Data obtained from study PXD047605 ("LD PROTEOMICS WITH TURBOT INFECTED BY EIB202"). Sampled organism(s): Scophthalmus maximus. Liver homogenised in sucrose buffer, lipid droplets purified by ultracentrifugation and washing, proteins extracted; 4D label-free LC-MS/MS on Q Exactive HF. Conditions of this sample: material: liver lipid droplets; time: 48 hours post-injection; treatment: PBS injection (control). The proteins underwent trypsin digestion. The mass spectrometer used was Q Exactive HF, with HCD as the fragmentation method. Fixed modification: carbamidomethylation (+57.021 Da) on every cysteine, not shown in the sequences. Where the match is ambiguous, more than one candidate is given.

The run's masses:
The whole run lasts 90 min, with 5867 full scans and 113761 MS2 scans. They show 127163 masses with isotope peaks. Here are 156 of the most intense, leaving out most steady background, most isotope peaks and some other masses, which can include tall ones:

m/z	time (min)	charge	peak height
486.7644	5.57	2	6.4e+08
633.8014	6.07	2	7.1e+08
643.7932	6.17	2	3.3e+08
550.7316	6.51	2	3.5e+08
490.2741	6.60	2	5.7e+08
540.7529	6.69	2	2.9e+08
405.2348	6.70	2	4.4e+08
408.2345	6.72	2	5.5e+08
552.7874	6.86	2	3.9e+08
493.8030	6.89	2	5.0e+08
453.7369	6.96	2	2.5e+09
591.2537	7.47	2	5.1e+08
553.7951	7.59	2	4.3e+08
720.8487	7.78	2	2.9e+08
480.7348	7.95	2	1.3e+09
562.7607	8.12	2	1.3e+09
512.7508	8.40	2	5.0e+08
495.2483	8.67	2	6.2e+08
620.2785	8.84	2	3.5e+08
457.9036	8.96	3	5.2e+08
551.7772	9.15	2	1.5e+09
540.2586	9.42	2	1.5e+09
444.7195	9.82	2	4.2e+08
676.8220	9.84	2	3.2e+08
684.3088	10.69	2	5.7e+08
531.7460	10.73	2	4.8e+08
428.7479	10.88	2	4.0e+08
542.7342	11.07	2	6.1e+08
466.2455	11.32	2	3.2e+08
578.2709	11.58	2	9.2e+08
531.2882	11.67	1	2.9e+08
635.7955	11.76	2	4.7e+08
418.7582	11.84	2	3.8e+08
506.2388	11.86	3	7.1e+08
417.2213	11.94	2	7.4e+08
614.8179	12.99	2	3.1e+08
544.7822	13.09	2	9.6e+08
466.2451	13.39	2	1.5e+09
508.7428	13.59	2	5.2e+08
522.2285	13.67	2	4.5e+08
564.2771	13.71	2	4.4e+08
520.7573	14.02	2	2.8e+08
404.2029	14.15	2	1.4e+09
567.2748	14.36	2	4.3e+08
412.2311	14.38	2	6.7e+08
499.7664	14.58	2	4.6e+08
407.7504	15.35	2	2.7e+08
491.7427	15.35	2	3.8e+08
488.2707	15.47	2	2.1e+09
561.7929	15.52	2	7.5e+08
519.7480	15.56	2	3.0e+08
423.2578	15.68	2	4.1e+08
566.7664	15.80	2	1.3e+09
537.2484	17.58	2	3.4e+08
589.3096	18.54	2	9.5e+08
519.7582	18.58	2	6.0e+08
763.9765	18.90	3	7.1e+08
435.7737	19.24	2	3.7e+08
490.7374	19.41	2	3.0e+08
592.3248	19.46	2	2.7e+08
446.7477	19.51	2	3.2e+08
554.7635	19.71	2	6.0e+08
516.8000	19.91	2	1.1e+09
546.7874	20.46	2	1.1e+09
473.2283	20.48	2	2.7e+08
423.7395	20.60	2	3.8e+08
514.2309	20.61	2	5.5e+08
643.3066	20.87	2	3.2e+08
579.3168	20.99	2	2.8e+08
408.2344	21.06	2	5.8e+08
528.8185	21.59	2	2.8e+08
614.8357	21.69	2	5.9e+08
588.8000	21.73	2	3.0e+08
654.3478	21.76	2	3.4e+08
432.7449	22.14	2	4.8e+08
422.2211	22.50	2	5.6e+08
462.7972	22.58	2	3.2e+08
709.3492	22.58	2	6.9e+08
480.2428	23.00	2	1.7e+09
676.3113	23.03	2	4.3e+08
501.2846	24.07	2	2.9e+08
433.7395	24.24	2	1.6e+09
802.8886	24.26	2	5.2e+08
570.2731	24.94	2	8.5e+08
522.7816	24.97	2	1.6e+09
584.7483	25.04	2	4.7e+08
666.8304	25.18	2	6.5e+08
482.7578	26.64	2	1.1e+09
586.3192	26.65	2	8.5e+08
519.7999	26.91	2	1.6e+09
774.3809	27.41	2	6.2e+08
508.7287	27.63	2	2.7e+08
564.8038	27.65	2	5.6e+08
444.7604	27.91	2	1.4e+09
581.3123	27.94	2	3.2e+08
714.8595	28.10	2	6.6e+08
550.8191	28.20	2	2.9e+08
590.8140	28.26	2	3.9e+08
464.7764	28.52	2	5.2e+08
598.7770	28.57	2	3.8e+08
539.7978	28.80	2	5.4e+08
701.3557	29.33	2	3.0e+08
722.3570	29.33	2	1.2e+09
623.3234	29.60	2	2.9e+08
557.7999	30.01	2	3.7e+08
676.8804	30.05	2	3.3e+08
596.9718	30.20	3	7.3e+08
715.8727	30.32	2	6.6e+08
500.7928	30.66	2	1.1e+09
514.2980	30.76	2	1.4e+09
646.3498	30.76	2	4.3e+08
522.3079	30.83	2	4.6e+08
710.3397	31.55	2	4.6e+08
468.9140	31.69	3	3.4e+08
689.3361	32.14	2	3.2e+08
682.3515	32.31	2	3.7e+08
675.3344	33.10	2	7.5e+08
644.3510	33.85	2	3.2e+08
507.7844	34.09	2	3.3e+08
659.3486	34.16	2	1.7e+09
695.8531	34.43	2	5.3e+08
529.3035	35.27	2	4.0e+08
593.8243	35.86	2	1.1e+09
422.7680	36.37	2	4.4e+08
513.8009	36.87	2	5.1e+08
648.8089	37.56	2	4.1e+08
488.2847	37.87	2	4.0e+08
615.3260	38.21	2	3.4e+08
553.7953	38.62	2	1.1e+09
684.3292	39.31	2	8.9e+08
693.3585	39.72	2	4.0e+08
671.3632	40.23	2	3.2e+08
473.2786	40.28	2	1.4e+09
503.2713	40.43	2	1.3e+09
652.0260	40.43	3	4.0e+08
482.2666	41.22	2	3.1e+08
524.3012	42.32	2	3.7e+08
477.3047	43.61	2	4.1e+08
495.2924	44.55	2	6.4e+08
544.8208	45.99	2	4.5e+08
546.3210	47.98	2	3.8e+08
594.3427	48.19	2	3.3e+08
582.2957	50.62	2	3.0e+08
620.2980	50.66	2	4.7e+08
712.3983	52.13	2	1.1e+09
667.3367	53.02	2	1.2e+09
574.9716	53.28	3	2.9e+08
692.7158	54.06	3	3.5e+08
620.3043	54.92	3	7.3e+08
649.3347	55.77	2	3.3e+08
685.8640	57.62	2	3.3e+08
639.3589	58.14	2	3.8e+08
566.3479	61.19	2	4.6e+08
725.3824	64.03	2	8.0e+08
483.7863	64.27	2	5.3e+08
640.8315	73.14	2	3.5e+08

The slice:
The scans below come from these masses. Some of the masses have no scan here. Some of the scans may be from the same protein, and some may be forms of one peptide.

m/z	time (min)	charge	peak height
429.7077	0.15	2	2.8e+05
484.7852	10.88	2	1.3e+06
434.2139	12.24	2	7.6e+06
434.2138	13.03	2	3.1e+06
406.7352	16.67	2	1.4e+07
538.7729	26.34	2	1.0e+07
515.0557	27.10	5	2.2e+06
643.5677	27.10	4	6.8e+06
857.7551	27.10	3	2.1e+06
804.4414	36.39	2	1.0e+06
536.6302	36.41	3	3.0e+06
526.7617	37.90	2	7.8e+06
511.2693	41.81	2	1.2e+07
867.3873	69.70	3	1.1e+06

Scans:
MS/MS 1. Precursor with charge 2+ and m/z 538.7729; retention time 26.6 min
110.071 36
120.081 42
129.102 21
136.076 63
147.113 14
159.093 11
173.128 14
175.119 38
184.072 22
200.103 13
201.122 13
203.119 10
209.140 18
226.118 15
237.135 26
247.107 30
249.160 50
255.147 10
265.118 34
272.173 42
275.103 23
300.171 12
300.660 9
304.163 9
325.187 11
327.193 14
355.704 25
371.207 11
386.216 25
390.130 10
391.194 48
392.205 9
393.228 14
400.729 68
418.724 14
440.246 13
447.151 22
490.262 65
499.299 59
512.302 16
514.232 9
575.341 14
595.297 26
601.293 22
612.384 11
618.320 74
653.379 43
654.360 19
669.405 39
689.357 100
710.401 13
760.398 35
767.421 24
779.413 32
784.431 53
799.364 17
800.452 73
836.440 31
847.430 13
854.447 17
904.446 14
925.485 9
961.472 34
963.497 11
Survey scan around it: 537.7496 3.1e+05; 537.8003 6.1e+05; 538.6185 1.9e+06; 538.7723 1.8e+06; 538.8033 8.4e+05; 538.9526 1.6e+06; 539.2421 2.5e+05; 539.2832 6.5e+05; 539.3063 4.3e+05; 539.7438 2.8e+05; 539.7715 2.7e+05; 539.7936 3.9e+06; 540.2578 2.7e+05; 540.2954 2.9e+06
Annotation:
y1 +R: 175.12
y2 +P: 272.17
y3 +N: 386.22
y4 +L: 499.30
y5 +L: 612.38
y6 +G: 669.41
y7 +D: 784.43
y2-NH3: 255.15
b2-H2O: 275.10
b3-H2O: 390.13
b4-H2O: 447.15
a2: 265.12
int. LNP: 325.19
immonium Y: 136.08
Match: EYDGLLNPR [99%]
Likely co-fragmented peptide: HVVGFLGGSAAQVSER, 3+, precursor 538.62. Ions: b2 237.14, y2 304.16, y3 391.19, b4 393.23, y4 490.26, y5 618.32, b6 653.38, y6 689.36, b7 710.40, y7 760.40, b8 767.42, y8 847.43, b9 854.45, y9 904.45, b10 925.49, y10 961.47

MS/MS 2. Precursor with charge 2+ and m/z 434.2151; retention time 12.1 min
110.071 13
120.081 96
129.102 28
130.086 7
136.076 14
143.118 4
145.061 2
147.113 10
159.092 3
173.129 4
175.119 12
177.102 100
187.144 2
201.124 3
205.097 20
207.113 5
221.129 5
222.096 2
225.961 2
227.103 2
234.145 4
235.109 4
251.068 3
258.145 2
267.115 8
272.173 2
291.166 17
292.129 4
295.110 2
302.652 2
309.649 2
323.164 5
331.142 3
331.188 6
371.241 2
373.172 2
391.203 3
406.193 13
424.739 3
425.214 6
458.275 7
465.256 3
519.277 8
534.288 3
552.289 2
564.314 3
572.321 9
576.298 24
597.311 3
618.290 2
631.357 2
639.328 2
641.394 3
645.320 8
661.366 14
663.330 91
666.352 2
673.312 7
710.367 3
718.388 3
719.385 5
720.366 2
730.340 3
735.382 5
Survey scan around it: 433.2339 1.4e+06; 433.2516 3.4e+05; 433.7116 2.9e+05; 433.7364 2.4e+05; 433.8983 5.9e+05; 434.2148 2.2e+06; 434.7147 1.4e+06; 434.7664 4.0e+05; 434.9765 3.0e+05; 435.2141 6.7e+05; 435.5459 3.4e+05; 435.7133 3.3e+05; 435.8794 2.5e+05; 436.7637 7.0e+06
Annotation:
y1 +K: 147.11
y2 +S: 234.15
y3 +G: 291.17
y4 +D: 406.19
y5 +L: 519.28
y6 +G: 576.30
y7 +S: 663.33
b2 +GF: 205.10
b3 +S: 292.13
y1-H2O: 129.10
y1-NH3: 130.09
y7-H2O: 645.32
y7-H2O^2+: 323.16
b4-H2O: 331.14
a2: 177.10
int. SG: 145.06
int. FS-CO: 207.11
int. FS: 235.11
int. SGL: 258.15
int. SGLD: 373.17
immonium F: 120.08
Match: GFSGLDGSK [99%]

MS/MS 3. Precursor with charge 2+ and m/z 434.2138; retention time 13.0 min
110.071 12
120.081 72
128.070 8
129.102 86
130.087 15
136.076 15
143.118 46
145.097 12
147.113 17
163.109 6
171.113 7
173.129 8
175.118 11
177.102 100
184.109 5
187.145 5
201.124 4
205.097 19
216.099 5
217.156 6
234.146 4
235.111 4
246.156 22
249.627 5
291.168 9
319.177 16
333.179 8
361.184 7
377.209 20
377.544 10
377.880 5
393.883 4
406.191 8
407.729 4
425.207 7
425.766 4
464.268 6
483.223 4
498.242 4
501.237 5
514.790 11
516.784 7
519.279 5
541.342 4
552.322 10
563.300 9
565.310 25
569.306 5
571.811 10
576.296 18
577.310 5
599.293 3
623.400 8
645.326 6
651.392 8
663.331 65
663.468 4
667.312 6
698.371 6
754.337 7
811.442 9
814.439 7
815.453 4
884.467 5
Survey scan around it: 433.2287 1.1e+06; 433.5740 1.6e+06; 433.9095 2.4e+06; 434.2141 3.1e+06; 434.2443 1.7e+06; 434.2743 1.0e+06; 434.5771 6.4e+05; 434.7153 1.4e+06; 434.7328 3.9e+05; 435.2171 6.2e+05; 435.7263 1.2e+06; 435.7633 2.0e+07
The same precursor as scan 2. The peaks in common include scan 2's b2, y1, y2, y3, y4, y5, y6 and y7.
Annotation:
y1 +K: 147.11
y2 +S: 234.15
y3 +G: 291.17
y4 +D: 406.19
y5 +L: 519.28
y6 +G: 576.30
y7 +S: 663.33
b2 +GF: 205.10
y1-H2O: 129.10
y1-NH3: 130.09
y7-H2O: 645.33
a2: 177.10
p-H2O^2+: 425.21
immonium F: 120.08
Match: GFSGLDGSK [99%]

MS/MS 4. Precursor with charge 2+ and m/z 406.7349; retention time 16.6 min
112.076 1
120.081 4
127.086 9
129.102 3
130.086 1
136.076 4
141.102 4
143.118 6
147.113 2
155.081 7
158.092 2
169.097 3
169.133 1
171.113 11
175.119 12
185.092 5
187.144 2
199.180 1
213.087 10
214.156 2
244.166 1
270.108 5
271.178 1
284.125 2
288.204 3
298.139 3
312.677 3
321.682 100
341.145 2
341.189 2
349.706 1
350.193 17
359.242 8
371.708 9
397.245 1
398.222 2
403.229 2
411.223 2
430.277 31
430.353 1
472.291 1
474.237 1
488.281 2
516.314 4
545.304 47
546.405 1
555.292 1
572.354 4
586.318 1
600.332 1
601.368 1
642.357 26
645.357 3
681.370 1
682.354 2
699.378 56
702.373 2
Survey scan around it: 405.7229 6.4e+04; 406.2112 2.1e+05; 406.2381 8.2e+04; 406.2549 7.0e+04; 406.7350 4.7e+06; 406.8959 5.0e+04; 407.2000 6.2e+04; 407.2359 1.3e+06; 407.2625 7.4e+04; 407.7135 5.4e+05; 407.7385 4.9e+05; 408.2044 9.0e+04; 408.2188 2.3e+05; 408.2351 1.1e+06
Annotation:
y1 +R: 175.12
y2 +L: 288.20
y3 +A: 359.24
y4 +A: 430.28
y5 +D: 545.30
y6 +P: 642.36
y6^2+: 321.68
y7 +G: 699.38
y7^2+: 350.19
b2 +LG: 171.11
y1-NH3: 158.09
y2-NH3: 271.18
y6-H2O^2+: 312.68
y7-H2O: 681.37
y7-NH3: 682.35
y7-H2O^2+: 341.19
a2: 143.12
p-NH3^2+: 398.22
int. GP-CO: 127.09
int. GP: 155.08
int. PD-CO: 185.09
int. PD: 213.09
int. GPD: 270.11
int. PDA: 284.13
int. GPDA: 341.15
Match: LGPDAALR [99%]

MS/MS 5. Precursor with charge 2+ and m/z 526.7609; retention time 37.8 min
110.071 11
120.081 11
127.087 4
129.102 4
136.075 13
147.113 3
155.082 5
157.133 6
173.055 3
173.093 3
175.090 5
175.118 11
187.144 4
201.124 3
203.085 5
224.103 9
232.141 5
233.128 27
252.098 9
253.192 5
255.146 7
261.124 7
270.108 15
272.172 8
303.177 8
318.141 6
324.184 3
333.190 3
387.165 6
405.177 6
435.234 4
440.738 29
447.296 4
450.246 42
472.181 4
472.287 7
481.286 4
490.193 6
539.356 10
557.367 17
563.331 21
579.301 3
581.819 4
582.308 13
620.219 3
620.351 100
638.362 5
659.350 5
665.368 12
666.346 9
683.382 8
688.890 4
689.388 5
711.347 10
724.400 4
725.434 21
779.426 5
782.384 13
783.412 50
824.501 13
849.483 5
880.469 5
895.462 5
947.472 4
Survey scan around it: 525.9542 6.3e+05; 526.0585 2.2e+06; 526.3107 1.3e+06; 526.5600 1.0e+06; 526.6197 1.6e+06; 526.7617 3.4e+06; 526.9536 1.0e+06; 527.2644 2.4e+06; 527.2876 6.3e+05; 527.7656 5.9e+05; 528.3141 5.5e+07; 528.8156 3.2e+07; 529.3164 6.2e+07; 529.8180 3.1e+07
Annotation:
y1 +R: 175.12
y2 +G: 232.14
y3 +A: 303.18
y4 +F: 450.25
y5 +I: 563.33
y6 +G: 620.35
y7 +Y: 783.41
y8 +P: 880.47
y8^2+: 440.74
b2 +DG: 173.06
b3 +P: 270.11
b5 +YG: 490.19
b3-H2O: 252.10
b5-H2O: 472.18
int. GP-CO: 127.09
int. GP: 155.08
int. PY-CO: 233.13
int. PY: 261.12
immonium F: 120.08
immonium Y: 136.08
Match: DGPYGIFAGR [99%]

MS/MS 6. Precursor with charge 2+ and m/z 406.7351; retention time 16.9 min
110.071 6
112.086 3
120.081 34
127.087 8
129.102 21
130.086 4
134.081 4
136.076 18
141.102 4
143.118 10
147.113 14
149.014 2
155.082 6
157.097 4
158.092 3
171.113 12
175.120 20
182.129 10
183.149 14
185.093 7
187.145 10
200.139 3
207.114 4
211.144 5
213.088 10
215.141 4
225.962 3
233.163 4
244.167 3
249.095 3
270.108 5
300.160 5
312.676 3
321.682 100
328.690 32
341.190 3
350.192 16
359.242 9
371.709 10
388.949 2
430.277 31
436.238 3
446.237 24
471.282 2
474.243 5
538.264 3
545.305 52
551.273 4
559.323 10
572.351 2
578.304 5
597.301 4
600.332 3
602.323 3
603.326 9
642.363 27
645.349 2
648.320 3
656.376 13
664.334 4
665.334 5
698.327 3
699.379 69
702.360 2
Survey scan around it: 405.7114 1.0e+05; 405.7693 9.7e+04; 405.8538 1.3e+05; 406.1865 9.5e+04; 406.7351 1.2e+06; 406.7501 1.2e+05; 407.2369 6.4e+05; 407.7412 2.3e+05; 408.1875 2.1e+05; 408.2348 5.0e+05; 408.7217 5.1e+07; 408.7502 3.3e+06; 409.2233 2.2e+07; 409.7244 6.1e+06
The same precursor as scan 4 and at about the same time. The peaks in common include scan 4's y1, y3, y4, y5, y6, y6^2+, y7 and y7^2+.
Annotation:
y1 +R: 175.12
y3 +AL: 359.24
y4 +A: 430.28
y5 +D: 545.31
y6 +P: 642.36
y6^2+: 321.68
y7 +G: 699.38
y7^2+: 350.19
b2 +LG: 171.11
y1-NH3: 158.09
y6-H2O^2+: 312.68
y7-H2O^2+: 341.19
a2: 143.12
int. GP-CO: 127.09
int. GP: 155.08
int. PD-CO: 185.09
int. PD: 213.09
int. GPD: 270.11
immonium R-NH3: 112.09
Match: LGPDAALR [98%]

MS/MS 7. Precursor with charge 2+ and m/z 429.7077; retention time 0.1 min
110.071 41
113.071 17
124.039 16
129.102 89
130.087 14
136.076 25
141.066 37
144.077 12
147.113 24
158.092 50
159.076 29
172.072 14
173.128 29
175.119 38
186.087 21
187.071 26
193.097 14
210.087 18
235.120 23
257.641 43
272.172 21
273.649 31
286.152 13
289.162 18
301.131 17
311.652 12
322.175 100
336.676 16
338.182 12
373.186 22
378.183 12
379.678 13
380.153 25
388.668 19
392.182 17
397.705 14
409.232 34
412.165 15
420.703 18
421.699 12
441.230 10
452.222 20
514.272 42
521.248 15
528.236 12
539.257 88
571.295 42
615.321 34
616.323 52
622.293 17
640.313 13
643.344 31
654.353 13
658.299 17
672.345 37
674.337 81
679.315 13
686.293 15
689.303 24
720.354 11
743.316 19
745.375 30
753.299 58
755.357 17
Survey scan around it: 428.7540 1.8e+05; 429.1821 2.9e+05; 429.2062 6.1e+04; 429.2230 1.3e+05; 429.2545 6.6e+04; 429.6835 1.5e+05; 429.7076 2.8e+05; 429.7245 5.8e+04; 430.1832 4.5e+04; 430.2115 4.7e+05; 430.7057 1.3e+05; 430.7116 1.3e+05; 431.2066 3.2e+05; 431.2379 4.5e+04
Annotation:
y1 +R: 175.12
y3 +GG: 289.16
y5 +PQ: 514.27
y5^2+: 257.64
y6 +G: 571.30
y6^2+: 286.15
y7 +T: 672.35
y7^2+: 336.68
b2 +GE: 187.07
y1-NH3: 158.09
a2: 159.08
p-H2O^2+: 420.70
Match: GETGPQGGR [99%]

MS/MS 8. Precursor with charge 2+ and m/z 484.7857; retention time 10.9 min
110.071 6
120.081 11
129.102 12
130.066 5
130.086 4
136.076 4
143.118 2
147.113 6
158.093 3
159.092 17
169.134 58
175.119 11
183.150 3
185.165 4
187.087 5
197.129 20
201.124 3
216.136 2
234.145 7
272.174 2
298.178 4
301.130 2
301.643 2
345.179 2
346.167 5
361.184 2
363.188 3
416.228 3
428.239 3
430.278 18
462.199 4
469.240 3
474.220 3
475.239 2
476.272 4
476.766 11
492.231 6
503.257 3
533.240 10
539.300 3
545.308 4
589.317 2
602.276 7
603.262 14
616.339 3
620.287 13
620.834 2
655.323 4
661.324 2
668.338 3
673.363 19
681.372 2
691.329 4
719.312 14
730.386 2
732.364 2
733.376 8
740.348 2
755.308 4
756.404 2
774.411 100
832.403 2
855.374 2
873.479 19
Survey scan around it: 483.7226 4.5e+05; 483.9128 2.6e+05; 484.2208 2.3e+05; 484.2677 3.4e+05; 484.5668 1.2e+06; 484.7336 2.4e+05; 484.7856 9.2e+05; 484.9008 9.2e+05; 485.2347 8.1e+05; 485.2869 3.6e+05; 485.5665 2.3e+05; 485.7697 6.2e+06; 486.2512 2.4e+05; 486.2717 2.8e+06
Against scan 6, the neutral mass is about 156.10 Da heavier. Recurring here: scan 6's y1, y4 and y5.
Annotation:
y1 +R: 175.12
y4 +AAL: 430.28
y5 +D: 545.31
b5: 539.30
b7 +AA: 681.37
y1-NH3: 158.09
p-NH3^2+: 476.27
Match: RLGPDAALR [55%]
Likely co-fragmented peptide: KGM(ox)EAWIQEESK, 3+, precursor 484.57. Ions: y1 147.11, y2 234.15, y3 363.19, y4 492.23, b5 533.24, y6 733.38, b7 832.40

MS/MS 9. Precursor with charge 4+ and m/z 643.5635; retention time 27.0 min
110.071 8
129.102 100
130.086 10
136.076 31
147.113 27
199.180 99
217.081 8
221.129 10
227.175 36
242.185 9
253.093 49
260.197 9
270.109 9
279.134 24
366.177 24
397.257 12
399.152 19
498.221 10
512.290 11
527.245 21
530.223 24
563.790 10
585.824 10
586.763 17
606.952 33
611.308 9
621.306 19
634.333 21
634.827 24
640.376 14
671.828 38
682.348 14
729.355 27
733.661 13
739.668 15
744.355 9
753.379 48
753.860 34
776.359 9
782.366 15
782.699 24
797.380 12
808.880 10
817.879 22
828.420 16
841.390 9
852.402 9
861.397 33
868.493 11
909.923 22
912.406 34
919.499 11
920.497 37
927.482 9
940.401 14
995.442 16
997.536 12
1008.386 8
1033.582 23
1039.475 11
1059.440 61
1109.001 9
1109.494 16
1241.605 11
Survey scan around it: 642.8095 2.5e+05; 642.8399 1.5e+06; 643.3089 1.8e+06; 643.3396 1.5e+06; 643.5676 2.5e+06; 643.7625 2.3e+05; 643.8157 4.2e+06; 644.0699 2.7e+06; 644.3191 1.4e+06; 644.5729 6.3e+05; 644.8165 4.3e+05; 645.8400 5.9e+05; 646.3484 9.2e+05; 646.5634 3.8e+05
Annotation:
y1 +K: 147.11
y2 +L: 260.20
y3 +H: 397.26
y4 +D: 512.29
y5 +K: 640.38
y7 +DI: 868.49
y8 +E: 997.54
y9^2+ +E: 563.79
y10 +D: 1241.61
y10^2+: 621.31
y11^2+ +T: 671.83
y13^2+ +EY: 817.88
y14^2+ +S: 861.40
y15^2+ +P: 909.92
y15^3+: 606.95
y19^2+: 1109.00
y19^3+: 739.67
y20^3+ +K: 782.37
b2 +LL: 227.18
y1-H2O: 129.10
y1-NH3: 130.09
y2-H2O: 242.19
y12-H2O^2+: 744.36
y13-H2O^2+: 808.88
b9-H2O: 919.50
a2: 199.18
int. PGD: 270.11
int. DHL: 366.18
int. PGDE: 399.15
immonium H: 110.07
immonium Y: 136.08
y20^3+ isotope: 782.70
y19^2+ isotope: 1109.49
Match: LLKPGDEPSEYTDEEDIKDHLK [90%]
Likely co-fragmented peptide: LIM(ox)DDSFSVSR, 2+, precursor 643.31. Ions: y6 682.35, y7 797.38, y8 912.41, y9 1059.44

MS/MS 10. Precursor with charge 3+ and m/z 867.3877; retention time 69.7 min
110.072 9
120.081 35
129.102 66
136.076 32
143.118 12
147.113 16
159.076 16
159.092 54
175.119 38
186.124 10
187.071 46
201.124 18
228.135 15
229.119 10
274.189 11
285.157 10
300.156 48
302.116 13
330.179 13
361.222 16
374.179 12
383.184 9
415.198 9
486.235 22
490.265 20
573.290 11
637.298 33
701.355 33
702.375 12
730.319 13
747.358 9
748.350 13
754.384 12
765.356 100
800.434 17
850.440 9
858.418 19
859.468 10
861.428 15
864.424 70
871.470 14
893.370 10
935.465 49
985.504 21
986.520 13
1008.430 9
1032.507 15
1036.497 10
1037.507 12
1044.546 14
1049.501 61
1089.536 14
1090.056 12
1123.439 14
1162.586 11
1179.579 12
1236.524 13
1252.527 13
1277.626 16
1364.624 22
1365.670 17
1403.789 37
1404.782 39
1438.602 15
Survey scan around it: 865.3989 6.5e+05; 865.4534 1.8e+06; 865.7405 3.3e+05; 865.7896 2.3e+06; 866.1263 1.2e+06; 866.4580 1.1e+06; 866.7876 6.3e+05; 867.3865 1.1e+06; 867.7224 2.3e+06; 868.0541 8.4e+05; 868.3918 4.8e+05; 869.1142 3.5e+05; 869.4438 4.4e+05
Annotation:
y1 +R: 175.12
y2 +V: 274.19
y3 +S: 361.22
y4 +E: 490.27
y5 +M(ox): 637.30
y6 +Q: 765.36
y6^2+: 383.18
y7 +V: 864.42
y8 +A: 935.47
y9 +N: 1049.50
y10 +L: 1162.59
y11 +D: 1277.63
y12 +S: 1364.62
b2 +DA: 187.07
b3 +L: 300.16
b4 +W: 486.24
b7 +DEY: 893.37
b9 +DD: 1123.44
b10 +L: 1236.52
y6-CH4SO: 701.36
y6-H2O: 747.36
y6-H2O^2+: 374.18
y8-CH4SO: 871.47
y9-CH4SO: 985.50
y10-NH3^2+: 573.29
a2: 159.08
int. LS: 201.12
int. LN: 228.14
int. DL: 229.12
int. NAV: 285.16
int. WD: 302.12
int. LWD: 415.20
immonium Y: 136.08
immonium W: 159.09
Match: DALWDEYDDLSDLNAVQM(ox)ESVR [99%]

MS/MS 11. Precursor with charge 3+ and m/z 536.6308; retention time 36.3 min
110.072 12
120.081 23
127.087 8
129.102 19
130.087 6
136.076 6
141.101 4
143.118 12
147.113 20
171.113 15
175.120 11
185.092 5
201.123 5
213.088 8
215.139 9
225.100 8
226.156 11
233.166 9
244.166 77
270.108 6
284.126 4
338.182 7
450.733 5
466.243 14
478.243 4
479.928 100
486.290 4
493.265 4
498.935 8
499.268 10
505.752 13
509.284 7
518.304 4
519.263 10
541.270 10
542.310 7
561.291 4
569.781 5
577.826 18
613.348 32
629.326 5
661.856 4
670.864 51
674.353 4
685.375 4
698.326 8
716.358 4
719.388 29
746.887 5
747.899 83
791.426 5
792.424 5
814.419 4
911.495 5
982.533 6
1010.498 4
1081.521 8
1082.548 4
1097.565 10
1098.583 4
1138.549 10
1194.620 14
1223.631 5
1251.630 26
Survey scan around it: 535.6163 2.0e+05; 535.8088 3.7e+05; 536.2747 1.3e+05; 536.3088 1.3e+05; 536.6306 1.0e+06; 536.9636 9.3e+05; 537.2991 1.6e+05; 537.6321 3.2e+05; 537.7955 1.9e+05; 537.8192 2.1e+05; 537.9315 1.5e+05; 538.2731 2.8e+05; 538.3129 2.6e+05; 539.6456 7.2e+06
Compared with scan 6, the neutral mass is about 795.41 Da heavier. Shared peaks include scan 6's b2. Moved by the same mass, divided by the ion's charge: scan 6's y6^2+ to 719.39 (y14^2+ here), y7^2+ to 747.90 (y15^2+ here).
Annotation:
y1 +K: 147.11
y2 +P: 244.17
y10^2+: 542.31
y11^2+ +A: 577.83
y12^2+ +A: 613.35
y13^2+ +D: 670.86
y14^2+ +P: 719.39
y14^3+: 479.93
y15^2+ +G: 747.90
y15^3+: 498.94
b2 +LG: 171.11
b13: 1251.63
y1-H2O: 129.10
y1-NH3: 130.09
y2-H2O: 226.16
y13-H2O^2+: 661.86
b14-NH3^2+: 674.35
a2: 143.12
a13: 1223.63
int. PD-CO: 185.09
int. PD: 213.09
int. GPD: 270.11
int. PDA: 284.13
y15^3+ isotope: 499.27
Match: LGPDAALRDEAAALPK [99%]

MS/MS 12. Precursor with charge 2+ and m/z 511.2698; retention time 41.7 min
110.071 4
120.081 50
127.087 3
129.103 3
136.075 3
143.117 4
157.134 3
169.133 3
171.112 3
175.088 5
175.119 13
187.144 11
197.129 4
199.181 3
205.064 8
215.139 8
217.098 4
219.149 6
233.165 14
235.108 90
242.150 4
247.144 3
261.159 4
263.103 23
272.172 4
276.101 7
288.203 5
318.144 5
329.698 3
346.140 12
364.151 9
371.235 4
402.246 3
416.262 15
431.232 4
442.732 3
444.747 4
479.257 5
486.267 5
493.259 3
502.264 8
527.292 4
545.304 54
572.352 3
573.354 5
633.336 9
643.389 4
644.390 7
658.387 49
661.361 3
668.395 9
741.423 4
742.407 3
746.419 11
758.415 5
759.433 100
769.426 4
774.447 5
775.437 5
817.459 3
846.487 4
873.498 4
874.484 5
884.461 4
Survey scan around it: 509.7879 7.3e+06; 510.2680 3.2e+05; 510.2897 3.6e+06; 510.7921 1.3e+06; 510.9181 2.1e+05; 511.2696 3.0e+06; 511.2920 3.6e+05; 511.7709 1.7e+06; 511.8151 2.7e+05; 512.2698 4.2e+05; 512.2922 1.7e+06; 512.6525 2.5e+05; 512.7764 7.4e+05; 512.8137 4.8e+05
Annotation:
y1 +R: 175.12
y2 +L: 288.20
y3 +Q: 416.26
y4 +E: 545.30
y5 +L: 658.39
y5^2+: 329.70
y6 +T: 759.43
b2 +DF: 263.10
b3 +T: 364.15
y4-H2O: 527.29
y6-H2O: 741.42
y6-NH3: 742.41
y7-H2O^2+: 444.75
b3-H2O: 346.14
a2: 235.11
p-H2O^2+: 502.26
int. TL-CO: 187.14
int. TL-H2O: 197.13
int. TL: 215.14
int. QL: 242.15
immonium F: 120.08
Match: DFTLEQLR [99%]
Likely co-fragmented peptide: FLDAGIGIGR, 2+, precursor 509.79. Ions: b2 261.16, y4 402.25, y6 572.35, y7 643.39, y8 758.42

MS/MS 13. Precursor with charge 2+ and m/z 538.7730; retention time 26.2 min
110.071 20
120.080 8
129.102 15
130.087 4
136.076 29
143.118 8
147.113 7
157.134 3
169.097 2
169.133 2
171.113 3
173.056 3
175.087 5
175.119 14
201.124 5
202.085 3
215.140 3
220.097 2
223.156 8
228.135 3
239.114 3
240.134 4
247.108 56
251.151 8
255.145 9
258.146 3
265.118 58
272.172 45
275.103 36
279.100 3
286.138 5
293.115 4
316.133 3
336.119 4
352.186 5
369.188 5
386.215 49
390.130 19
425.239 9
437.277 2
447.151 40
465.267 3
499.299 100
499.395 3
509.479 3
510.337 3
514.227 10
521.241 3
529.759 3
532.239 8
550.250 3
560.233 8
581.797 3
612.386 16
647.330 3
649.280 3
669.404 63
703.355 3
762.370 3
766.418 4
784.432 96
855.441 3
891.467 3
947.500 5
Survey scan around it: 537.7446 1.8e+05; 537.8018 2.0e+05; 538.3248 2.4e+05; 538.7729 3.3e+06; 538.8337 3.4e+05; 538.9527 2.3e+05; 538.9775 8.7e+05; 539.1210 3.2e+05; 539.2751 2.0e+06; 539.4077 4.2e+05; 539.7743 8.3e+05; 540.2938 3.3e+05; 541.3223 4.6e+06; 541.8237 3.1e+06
The same precursor as scan 1 and at about the same time. Recurring here: that scan's y1, y2, y3, y4, y5, y6 and y7.
Annotation:
y1 +R: 175.12
y2 +P: 272.17
y3 +N: 386.22
y4 +L: 499.30
y5 +L: 612.39
y6 +G: 669.40
y7 +D: 784.43
y8 +Y: 947.50
b2 +EY: 293.12
y2-NH3: 255.15
y3-NH3: 369.19
y7-H2O: 766.42
b2-H2O: 275.10
b3-H2O: 390.13
b4-H2O: 447.15
b5-H2O: 560.23
a2: 265.12
int. GL-CO: 143.12
int. GL: 171.11
int. DG: 173.06
int. LN: 228.14
int. YD: 279.10
int. DGL: 286.14
int. YDG: 336.12
immonium Y: 136.08
Match: EYDGLLNPR [99%]

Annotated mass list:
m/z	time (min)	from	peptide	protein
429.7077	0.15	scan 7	GETGPQGGR	COL1A1
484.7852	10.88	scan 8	RLGPDAALR (uncertain)	pgrmc2, if the peptide is right
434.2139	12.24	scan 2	GFSGLDGSK	COL1A1
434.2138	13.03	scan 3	GFSGLDGSK	COL1A1
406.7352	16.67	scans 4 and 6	LGPDAALR	pgrmc2
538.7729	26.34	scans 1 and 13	EYDGLLNPR	pgrmc2
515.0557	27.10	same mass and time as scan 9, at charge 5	LLKPGDEPSEYTDEEDIKDHLK	pgrmc2
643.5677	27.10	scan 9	LLKPGDEPSEYTDEEDIKDHLK	pgrmc2
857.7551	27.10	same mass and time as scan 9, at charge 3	LLKPGDEPSEYTDEEDIKDHLK	pgrmc2
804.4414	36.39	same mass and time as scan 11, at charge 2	LGPDAALRDEAAALPK	pgrmc2
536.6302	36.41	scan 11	LGPDAALRDEAAALPK	pgrmc2
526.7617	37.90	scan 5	DGPYGIFAGR	pgrmc2
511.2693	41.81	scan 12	DFTLEQLR	pgrmc2
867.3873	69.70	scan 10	DALWDEYDDLSDLNAVQM(ox)ESVR	pgrmc2

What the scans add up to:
- Scans 1, 4, 5, 6, 9, 10, 11, 12 and 13: 7 peptides of Progesterone receptor membrane component 2 (pgrmc2, A0A8D3A067). These scans cover residues 57-72, 77-93, 115-124, 138-159 and 175-196 of its 198 residues. Scan 8 may belong here too.
- Scans 2, 3 and 7: 2 peptides of Collagen, type I, alpha 1b (COL1A1, A0A8D3A6M5). These scans cover residues 197-205 and 282-290 of its 1369 residues.